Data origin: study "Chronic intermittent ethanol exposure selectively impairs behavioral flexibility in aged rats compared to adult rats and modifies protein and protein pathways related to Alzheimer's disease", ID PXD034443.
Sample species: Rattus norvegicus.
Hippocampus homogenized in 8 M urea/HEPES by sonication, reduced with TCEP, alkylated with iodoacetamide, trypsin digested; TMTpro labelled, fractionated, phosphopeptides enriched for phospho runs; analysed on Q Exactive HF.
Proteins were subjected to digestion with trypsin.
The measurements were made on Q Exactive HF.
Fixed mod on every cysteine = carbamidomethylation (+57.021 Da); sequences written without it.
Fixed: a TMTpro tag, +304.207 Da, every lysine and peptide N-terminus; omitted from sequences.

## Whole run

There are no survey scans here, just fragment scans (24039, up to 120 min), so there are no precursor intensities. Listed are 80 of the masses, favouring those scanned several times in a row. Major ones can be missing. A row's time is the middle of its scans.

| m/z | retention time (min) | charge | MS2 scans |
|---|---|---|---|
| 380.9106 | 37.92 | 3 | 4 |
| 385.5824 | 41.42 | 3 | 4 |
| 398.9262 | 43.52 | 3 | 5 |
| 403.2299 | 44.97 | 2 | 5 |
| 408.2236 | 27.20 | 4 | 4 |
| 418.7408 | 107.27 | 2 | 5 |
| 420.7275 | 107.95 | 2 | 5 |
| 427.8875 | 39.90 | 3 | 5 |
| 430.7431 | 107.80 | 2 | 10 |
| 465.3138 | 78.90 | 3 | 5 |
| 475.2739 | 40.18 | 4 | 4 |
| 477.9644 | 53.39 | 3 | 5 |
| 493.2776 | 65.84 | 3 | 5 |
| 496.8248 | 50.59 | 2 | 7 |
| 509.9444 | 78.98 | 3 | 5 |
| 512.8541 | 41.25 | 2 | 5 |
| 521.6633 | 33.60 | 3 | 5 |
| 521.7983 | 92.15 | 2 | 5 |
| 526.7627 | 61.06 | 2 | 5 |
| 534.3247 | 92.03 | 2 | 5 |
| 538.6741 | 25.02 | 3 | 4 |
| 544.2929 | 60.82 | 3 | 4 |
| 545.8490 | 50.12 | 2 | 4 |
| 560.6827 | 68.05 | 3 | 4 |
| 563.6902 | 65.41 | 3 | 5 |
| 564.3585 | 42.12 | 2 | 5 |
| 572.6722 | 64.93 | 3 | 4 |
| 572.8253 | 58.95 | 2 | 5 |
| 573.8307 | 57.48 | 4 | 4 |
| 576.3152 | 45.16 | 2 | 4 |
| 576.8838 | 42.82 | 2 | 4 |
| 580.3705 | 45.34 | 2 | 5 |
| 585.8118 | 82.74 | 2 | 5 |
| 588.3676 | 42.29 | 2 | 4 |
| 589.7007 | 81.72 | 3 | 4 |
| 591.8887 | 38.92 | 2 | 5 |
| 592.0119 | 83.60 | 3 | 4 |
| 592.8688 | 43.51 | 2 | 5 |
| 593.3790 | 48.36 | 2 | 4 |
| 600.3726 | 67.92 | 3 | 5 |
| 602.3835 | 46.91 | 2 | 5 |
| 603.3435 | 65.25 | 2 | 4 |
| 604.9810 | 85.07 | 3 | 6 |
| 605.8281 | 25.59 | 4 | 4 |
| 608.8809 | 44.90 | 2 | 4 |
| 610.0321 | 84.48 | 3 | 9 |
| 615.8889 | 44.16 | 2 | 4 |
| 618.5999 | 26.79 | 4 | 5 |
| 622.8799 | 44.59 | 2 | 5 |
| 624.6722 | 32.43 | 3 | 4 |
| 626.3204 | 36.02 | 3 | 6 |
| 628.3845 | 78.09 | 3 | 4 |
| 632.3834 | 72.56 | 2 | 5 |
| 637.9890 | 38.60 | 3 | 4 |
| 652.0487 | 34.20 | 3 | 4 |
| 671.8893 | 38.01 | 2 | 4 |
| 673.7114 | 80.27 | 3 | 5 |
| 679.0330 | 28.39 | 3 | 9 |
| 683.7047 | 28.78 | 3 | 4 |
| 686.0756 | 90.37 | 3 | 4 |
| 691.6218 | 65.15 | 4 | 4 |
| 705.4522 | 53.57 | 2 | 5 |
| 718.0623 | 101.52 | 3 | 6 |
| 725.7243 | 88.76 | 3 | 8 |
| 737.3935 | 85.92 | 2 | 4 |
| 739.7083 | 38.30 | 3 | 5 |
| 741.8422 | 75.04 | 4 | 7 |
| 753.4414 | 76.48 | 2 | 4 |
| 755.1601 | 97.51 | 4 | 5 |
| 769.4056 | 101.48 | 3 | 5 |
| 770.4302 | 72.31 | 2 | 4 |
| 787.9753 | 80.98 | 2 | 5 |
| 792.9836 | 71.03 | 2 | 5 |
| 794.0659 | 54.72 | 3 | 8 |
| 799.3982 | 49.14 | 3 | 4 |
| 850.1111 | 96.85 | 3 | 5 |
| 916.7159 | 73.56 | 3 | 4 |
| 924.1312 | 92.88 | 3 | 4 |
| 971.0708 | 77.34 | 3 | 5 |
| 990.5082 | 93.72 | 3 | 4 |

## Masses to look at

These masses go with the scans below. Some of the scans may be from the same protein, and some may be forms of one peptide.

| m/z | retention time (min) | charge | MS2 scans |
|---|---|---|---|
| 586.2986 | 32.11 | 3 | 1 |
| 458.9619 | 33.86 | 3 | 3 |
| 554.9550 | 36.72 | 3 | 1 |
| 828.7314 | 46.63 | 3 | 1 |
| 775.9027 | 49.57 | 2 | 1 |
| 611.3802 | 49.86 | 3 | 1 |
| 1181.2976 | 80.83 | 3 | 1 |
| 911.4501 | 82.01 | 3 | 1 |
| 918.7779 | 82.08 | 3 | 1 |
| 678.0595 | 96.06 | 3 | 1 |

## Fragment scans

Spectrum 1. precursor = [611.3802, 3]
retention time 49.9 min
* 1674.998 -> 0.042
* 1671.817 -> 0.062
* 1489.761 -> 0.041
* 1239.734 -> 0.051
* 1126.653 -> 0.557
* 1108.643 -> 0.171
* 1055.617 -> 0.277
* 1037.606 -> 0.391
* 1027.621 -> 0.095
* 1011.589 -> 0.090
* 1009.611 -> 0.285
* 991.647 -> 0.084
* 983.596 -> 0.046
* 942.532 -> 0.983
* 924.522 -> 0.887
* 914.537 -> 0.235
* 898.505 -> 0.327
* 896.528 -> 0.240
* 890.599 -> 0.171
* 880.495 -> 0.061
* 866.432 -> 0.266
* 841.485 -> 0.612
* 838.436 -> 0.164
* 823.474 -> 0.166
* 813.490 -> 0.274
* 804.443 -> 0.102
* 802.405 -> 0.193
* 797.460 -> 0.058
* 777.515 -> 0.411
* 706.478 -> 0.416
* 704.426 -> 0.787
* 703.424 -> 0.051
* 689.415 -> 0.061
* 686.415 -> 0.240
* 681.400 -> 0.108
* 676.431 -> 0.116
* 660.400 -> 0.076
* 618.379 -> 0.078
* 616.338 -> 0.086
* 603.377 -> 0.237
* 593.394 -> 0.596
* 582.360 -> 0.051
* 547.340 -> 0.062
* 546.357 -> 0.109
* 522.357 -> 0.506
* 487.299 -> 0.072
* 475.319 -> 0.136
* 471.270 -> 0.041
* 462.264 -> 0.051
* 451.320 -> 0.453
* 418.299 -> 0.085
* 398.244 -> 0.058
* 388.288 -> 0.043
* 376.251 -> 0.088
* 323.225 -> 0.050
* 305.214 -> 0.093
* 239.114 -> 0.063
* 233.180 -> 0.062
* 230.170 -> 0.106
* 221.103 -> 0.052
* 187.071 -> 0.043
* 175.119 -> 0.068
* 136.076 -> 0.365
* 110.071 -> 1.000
Sequences that fit: {"AVAGTHTLALAAK": 0.99}
Interpreted peaks:
H immonium	110.071
internal TH-18	221.103
internal TH	239.114
cleaved tag	305.214
b1	376.251
y1	451.320
b2	475.319
y2	522.357
b3	546.357
y3	593.394
b4	603.377
a5	676.431
b5-18	686.415
b5	704.426
y4	706.478
y5	777.515
a6	813.490
b6-18	823.474
b6	841.485
y6	890.599
a7	914.537
b7-18	924.522
b7	942.532
y7	991.647
a8	1027.621
b8-18	1037.606
b8	1055.617
b9-18	1108.643
b9	1126.653
b10	1239.734

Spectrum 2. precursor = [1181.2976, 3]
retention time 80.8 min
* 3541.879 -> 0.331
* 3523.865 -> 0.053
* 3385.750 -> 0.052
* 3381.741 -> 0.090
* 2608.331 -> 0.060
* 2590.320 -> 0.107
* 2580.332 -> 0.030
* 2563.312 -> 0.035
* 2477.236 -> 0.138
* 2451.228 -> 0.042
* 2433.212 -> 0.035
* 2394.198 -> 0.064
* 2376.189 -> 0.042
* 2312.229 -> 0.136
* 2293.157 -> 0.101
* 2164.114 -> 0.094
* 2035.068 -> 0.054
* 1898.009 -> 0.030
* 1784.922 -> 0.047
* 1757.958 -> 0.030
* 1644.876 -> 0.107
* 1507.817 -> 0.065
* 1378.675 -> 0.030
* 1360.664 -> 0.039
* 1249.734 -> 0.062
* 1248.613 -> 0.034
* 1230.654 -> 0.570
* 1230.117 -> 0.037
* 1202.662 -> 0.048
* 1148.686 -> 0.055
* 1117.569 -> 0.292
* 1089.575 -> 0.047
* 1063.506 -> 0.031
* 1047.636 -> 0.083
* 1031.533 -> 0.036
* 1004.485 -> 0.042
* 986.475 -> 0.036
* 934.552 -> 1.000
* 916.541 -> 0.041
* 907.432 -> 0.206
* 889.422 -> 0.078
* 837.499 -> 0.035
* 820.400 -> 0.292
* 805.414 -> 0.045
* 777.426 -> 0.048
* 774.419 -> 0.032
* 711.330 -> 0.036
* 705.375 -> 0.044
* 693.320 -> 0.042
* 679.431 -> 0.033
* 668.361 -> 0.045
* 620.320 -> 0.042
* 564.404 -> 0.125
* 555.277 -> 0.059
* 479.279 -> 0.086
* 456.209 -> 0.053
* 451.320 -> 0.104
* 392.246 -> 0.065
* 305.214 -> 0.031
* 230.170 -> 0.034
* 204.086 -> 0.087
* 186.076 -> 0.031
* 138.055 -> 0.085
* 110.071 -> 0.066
Sequences that fit: {"SSPEDSPIIPETQVLHEETTIPGTDLK": 0.99}
Interpreted peaks:
H immonium	110.071
cleaved tag	305.214
b1	392.246
y1	451.320
internal PETQ	456.209
b2	479.279
internal PETQV	555.277
y2	564.404
internal PETQVL	668.361
y3	679.431
b4	705.375
b5	820.400
y5	837.499
b6-18	889.422
b6	907.432
y6-18	916.541
y6	934.552
b7-18	986.475
b7	1004.485
y7	1047.636
a8	1089.575
b8	1117.569
y8	1148.686
a9	1202.662
b9	1230.654
y9	1249.734
y11	1507.817
y12	1644.876
y13	1757.958
b14	1784.922
b15	1898.009
b16	2035.068
b17	2164.114
b18	2293.157
y18	2312.229
b19-18	2376.189
b19	2394.198
b20-18	2477.236
a21	2580.332
b21-18	2590.320
b21	2608.331
precursor	3541.879

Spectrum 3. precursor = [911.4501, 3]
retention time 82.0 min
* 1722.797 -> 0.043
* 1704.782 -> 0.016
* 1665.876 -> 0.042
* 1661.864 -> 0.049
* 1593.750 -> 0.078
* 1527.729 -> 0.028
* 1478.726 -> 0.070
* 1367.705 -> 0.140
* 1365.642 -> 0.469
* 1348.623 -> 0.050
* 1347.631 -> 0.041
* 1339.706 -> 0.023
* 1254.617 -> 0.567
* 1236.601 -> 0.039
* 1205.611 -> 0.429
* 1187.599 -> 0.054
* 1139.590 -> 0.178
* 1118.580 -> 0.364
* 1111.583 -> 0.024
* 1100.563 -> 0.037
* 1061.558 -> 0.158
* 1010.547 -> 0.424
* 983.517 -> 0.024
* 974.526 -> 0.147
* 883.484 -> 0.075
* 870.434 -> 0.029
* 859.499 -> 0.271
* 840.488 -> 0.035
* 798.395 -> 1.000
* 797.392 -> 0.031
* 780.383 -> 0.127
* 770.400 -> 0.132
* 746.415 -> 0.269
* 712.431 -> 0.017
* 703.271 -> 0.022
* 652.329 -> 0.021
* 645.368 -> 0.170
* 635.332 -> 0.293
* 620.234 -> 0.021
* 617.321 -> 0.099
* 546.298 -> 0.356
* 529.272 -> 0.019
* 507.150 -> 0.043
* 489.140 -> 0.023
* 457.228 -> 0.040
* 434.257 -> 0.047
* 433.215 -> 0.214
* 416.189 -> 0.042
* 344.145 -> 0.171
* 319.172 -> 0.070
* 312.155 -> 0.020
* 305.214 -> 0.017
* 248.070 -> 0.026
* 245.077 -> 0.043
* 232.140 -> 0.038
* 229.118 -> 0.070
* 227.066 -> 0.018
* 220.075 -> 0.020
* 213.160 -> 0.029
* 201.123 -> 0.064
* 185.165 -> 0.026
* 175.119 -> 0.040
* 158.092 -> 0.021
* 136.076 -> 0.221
Sequences that fit: {"ENSYIVEDICSGSDLTVINSGR": 0.99}
Interpreted peaks:
Y immonium	136.076
y1-17	158.092
y1	175.119
internal IV-28	185.165
internal TV	201.123
internal IV	213.160
internal CS-28	220.075
internal ED-18	227.066
internal VE	229.118
y2	232.140
internal ED	245.077
internal CS	248.070
cleaved tag	305.214
y3	319.172
internal VED	344.145
y4-17	416.189
y4	433.215
b1	434.257
internal IVED	457.228
y5-17	529.272
y5	546.298
b3-18	617.321
b3	635.332
y6	645.368
y7	746.415
a4	770.400
b4-18	780.383
b4	798.395
y8	859.499
y9	974.526
b6	1010.547
y10	1061.558
y11-18	1100.563
y11	1118.580
b7	1139.590
y12-18	1187.599
y12	1205.611
b8-18	1236.601
b8	1254.617
a9	1339.706
y13-18	1347.631
y13-17	1348.623
y13	1365.642
b9	1367.705
y14	1478.726
b10	1527.729
y15	1593.750
y16-18	1704.782
y16	1722.797

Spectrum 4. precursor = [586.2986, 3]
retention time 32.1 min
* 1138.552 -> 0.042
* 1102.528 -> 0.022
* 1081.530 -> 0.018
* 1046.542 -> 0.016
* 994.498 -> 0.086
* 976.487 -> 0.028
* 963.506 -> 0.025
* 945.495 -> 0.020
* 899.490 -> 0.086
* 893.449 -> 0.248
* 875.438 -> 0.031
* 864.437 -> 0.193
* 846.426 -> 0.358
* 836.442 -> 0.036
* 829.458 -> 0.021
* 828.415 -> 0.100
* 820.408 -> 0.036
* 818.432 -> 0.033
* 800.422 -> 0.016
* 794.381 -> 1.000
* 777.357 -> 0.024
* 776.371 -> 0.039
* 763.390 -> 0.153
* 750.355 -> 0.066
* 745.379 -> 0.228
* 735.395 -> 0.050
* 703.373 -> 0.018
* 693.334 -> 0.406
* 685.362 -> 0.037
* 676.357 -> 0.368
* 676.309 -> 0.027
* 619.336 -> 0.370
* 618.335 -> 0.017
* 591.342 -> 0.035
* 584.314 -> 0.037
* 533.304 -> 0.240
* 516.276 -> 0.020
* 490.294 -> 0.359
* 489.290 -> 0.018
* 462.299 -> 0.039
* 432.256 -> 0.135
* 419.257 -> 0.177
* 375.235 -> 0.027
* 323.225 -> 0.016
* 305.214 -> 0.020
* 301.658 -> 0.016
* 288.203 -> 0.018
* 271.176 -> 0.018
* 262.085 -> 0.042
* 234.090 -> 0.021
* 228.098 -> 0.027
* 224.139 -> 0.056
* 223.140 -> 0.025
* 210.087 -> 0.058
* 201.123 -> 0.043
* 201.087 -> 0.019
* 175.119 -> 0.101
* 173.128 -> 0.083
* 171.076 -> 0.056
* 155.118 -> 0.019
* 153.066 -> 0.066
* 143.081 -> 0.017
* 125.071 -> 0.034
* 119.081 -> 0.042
Sequences that fit: {"NAEGSTVTCTGSIR": 0.99}
Interpreted peaks:
internal TV-28	173.128
y1	175.119
internal AE	201.087
internal TV	201.123
internal TC-28	234.090
internal TC	262.085
y2-17	271.176
y2	288.203
cleaved tag	305.214
y3	375.235
b1	419.257
y4	432.256
a2	462.299
b2	490.294
y5-17	516.276
y5	533.304
a3	591.342
b3	619.336
y6-17	676.309
b4	676.357
y6	693.334
a5	735.395
b5-18	745.379
b5	763.390
y7-18	776.371
y7-17	777.357
y7	794.381
a6	836.442
b6-18	846.426
b6	864.437
y8-18	875.438
y8	893.449
b7-18	945.495
b7	963.506
y9-18	976.487
y9	994.498
b8-18	1046.542
y10	1081.530
y11	1138.552

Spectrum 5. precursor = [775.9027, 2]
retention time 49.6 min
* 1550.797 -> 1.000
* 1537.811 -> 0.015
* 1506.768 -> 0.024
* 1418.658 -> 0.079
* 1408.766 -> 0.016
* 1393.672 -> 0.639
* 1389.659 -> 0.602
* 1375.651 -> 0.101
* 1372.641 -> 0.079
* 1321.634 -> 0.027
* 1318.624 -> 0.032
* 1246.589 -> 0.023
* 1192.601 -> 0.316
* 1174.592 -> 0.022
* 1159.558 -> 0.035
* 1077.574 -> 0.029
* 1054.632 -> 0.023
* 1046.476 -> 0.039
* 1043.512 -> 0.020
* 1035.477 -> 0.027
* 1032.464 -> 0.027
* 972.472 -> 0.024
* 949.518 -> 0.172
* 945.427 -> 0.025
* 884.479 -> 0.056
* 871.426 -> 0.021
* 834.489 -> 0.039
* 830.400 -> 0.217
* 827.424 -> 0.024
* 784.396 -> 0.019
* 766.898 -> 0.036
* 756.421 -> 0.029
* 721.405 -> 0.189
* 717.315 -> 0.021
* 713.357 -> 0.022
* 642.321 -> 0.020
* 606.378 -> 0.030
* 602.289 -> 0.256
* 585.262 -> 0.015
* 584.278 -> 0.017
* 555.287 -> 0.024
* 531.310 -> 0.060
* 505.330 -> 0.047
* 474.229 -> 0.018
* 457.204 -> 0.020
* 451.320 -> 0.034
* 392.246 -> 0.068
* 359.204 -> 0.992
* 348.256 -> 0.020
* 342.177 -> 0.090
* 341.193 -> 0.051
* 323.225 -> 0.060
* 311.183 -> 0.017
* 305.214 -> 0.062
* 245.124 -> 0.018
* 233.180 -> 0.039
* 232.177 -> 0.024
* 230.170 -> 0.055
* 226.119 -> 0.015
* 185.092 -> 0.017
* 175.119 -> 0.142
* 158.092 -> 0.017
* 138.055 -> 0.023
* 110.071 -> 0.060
Sequences that fit: {"SLTDLN(+0.98)QDPSR": 0.99}
Interpreted peaks:
y1-17	158.092
y1	175.119
internal PS	185.092
y2-17	245.124
cleaved tag	305.214
y3-18	341.193
y3-17	342.177
y3	359.204
b1	392.246
y4-17	457.204
y4	474.229
b2	505.330
y5-18	584.278
y5-17	585.262
y5	602.289
b3	606.378
y6	717.315
b4	721.405
precursor-18^2	766.898
y7	830.400
b5	834.489
y8	945.427
b6	949.518
y9	1046.476
b7	1077.574
y10	1159.558
b8-18	1174.592
b8	1192.601
precursor	1550.797

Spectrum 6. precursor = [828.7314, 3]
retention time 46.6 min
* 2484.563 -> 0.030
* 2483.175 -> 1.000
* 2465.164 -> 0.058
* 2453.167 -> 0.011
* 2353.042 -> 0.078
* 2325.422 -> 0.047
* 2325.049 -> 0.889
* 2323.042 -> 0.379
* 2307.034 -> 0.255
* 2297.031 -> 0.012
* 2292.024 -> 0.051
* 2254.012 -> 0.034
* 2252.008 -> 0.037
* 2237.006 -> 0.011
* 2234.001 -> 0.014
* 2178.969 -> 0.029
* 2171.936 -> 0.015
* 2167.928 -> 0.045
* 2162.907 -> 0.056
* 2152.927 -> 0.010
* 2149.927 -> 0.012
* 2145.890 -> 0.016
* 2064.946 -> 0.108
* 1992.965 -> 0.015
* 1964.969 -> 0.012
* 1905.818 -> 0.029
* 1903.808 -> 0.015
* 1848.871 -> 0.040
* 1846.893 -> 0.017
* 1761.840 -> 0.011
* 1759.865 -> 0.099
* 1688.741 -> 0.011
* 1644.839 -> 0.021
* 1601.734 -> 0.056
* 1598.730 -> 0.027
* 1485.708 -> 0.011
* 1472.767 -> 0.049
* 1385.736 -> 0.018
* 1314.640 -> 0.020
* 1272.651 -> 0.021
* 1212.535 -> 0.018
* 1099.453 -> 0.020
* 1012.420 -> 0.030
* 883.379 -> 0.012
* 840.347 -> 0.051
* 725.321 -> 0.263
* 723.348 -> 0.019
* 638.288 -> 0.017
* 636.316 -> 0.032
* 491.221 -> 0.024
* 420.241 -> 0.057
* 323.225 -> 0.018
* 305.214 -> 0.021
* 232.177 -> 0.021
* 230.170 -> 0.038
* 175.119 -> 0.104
Sequences that fit: {"DSESCESLKDSFGSGDR": 0.99}
Interpreted peaks:
y1	175.119
cleaved tag	305.214
b1	420.241
y5	491.221
b3	636.316
y6	638.288
b4	723.348
y7	725.321
y8	840.347
b5	883.379
b6	1012.420
b7	1099.453
b8	1212.535
y9	1272.651
y10	1385.736
y11	1472.767
b9	1644.839
b10	1759.865
y13	1761.840
b11	1846.893
y14	1848.871
y16	2064.946

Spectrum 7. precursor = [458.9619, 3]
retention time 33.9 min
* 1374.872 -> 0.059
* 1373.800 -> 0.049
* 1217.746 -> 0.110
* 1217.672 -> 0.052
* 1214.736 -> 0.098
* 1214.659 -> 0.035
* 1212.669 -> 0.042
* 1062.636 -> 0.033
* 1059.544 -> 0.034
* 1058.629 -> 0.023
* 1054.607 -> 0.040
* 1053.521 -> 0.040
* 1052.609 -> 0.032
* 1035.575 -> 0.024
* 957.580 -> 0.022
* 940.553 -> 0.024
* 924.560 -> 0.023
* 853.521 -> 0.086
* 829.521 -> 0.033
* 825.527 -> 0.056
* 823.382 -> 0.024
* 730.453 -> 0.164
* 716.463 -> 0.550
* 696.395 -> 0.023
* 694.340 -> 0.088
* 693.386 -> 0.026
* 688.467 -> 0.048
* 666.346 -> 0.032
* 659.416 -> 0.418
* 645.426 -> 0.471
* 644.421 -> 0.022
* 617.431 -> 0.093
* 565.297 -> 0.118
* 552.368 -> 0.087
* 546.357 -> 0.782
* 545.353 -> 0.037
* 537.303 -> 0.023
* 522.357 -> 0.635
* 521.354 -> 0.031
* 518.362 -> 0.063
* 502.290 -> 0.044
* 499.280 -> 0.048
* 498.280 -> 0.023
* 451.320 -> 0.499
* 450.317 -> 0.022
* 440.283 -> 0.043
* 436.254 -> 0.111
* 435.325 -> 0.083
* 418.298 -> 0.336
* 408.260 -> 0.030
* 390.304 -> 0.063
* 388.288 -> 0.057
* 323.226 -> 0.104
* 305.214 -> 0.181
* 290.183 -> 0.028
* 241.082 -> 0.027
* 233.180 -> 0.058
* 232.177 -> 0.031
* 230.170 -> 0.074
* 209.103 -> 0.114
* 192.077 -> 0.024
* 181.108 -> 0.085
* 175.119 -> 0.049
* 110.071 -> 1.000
Sequences that fit: {"LQVAHAK": 0.99}
Interpreted peaks:
H immonium	110.071
internal AH-28	181.108
internal AH	209.103
cleaved tag	305.214
a1	390.304
b1	418.298
y1	451.320
a2	518.362
y2	522.357
b2	546.357
a3	617.431
b3	645.426
y3	659.416
a4	688.467
b4	716.463
y4	730.453
a5	825.527
y5	829.521
b5	853.521
b6	924.560
y6-17	940.553
y6	957.580
precursor	1374.872

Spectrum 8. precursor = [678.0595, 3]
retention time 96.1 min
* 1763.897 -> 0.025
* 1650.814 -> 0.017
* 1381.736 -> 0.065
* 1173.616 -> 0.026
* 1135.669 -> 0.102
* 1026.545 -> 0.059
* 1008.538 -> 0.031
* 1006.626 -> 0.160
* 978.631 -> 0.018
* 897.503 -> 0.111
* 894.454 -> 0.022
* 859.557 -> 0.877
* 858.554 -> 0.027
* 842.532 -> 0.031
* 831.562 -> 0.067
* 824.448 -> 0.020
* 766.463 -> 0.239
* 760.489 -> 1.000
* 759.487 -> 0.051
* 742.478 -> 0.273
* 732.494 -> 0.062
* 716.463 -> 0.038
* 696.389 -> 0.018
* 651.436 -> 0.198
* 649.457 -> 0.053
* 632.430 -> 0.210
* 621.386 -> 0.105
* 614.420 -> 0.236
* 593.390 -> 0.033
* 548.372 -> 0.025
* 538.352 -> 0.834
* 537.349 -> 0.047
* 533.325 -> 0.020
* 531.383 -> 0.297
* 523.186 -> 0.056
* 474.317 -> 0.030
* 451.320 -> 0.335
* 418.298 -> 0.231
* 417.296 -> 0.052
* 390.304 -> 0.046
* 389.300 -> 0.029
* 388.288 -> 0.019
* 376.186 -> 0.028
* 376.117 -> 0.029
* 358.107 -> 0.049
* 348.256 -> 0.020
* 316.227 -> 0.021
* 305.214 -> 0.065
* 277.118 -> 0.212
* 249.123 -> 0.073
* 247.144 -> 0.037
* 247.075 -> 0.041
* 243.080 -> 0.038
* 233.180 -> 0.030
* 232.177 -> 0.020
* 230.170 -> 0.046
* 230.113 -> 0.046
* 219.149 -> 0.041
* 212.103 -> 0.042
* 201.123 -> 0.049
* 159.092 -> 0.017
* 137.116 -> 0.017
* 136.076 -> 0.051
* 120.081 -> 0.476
Sequences that fit: {"IITQVFEMDISK": 0.99}
Interpreted peaks:
F immonium	120.081
internal IS	201.123
internal TQ-18	212.103
internal VF-28	219.149
internal TQ	230.113
internal MD	247.075
internal VF	247.144
internal FE-28	249.123
internal FE	277.118
cleaved tag	305.214
internal EMD-18	358.107
internal EMD	376.117
internal VFE	376.186
a1	390.304
b1	418.298
y1	451.320
internal FEMD	523.186
b2	531.383
y2	538.352
b3-18	614.420
b3	632.430
y3	651.436
a4	732.494
b4-18	742.478
b4	760.489
y4	766.463
a5	831.562
b5-17	842.532
b5	859.557
y5	897.503
a6	978.631
b6	1006.626
y6-18	1008.538
y6	1026.545
b7	1135.669
y7	1173.616
b9	1381.736

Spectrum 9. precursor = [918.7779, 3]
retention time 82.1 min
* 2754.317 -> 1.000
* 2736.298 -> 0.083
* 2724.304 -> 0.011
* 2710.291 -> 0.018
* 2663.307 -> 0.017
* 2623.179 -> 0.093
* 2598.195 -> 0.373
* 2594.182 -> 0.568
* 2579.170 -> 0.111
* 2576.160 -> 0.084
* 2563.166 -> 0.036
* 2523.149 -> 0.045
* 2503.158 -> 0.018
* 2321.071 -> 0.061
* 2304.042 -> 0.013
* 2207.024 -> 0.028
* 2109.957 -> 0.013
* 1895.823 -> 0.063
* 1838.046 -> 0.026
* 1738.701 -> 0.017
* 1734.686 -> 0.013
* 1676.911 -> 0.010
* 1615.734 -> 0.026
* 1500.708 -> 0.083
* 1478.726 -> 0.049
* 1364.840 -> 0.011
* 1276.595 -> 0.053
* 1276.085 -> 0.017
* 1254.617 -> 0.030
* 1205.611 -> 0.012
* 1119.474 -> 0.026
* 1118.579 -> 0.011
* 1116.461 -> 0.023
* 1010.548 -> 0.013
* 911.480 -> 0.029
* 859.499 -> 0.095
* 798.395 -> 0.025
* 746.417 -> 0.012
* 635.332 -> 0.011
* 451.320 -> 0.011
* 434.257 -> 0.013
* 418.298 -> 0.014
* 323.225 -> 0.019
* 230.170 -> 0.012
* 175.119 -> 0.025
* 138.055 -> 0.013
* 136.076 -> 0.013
Against scan 3, the neutral mass is about 21.98 Da heavier. The peaks in common include that scan's b4, b6, y1, y7, y8, y11, y12 and y14. Moved by the same mass: that scan's b8 to 1276.595, y15 to 1615.734.
Sequences that fit: {"ENSYIVEDICSGSDLTVINSGR with a sodium ion in place of a proton (+21.982 Da) (unlocalised)": 0.90}
Interpreted peaks:
Y immonium	136.076
y1	175.119
b1	434.257
b3	635.332
y7	746.417
b4	798.395
y8	859.499
b5	911.480
b6	1010.548
y11	1118.579
y12	1205.611
b8	1276.595
y14	1478.726
y15	1615.734
b14	1895.823
b16	2109.957
y20	2207.024
y21-17	2304.042
y21	2321.071
b21-17	2563.166
precursor	2754.317

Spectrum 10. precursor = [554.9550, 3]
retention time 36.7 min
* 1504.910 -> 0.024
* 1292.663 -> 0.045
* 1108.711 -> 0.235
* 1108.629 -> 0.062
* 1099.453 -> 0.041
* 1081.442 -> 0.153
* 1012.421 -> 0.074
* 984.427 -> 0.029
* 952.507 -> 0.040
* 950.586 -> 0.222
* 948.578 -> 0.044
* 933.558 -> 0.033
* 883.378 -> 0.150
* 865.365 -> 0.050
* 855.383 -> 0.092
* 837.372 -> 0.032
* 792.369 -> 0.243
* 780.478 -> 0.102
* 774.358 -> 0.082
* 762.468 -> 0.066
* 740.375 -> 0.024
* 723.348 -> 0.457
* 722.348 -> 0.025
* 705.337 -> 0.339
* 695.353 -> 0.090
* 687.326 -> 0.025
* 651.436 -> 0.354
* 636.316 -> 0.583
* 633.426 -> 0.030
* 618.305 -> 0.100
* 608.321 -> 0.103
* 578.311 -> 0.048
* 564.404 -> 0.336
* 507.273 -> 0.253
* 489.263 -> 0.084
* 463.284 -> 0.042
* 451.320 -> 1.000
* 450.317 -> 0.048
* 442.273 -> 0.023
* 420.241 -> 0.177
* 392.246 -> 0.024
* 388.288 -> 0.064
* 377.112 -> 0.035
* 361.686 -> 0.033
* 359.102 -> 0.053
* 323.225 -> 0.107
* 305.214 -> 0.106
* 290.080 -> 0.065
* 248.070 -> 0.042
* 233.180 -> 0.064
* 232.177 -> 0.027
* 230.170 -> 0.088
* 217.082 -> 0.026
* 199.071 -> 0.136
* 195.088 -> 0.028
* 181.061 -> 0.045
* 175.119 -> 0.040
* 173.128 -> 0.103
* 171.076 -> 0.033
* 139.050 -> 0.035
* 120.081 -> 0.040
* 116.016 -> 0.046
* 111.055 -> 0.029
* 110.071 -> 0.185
Against scan 6, this peptide measures about 821.33 Da lighter. Recurring here: scan 6's b1, b3, b4, b5, b6 and b7. Shifted by that mass: scan 6's y9 to 451.320 (y1 here), y10 to 564.404 (y2 here), y11 to 651.436 (y3 here).
Sequences that fit: {"DSESCESLK": 0.99}
Interpreted peaks:
internal SE-18	199.071
internal SE	217.082
internal SC	248.070
internal CE	290.080
cleaved tag	305.214
internal ESC-18	359.102
internal ESC	377.112
a1	392.246
b1	420.241
y1	451.320
b2-18	489.263
b2	507.273
y2	564.404
a3	608.321
b3-18	618.305
y3-18	633.426
b3	636.316
y3	651.436
a4	695.353
b4-18	705.337
b4	723.348
y4-18	762.468
y4	780.478
a5	855.383
b5-18	865.365
b5	883.378
a6	984.427
b6	1012.421
b7-18	1081.442
b7	1099.453

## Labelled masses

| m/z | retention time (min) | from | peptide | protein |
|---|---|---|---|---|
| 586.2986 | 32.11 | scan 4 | NAEGSTVTCTGSIR | Plppr4 |
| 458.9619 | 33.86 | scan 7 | LQVAHAK | Tbc1d4 |
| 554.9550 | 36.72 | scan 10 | DSESCESLK | Plppr4 |
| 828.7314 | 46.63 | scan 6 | DSESCESLKDSFGSGDR | Plppr4 |
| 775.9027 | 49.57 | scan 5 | SLTDLN(+0.98)QDPSR | Plppr4 |
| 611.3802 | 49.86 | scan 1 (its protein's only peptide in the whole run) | AVAGTHTLALAAK | Eif2b2 (rests on one peptide) |
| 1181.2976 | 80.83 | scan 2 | SSPEDSPIIPETQVLHEETTIPGTDLK | Tenm3 |
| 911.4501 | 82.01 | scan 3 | ENSYIVEDICSGSDLTVINSGR | a variant or close relative of Plppr4 |
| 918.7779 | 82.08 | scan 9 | ENSYIVEDICSGSDLTVINSGR with a sodium ion in place of a proton (+21.982 Da) (unlocalised) | a variant or close relative of Plppr4 |
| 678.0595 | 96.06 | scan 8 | IITQVFEMDISK | Tbc1d4 |

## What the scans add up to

- Scans 3, 4, 5, 6, 9 and 10: 5 peptides of Phospholipid phosphatase-related protein type 4 (Plppr4, Q7TMB7) or of its close relatives.
- Scans 7 and 8: 2 peptides of TBC1 domain family member 4 (Tbc1d4, D3ZGN0). These scans cover residues 1169-1180 and 1230-1236 of its 1308 residues.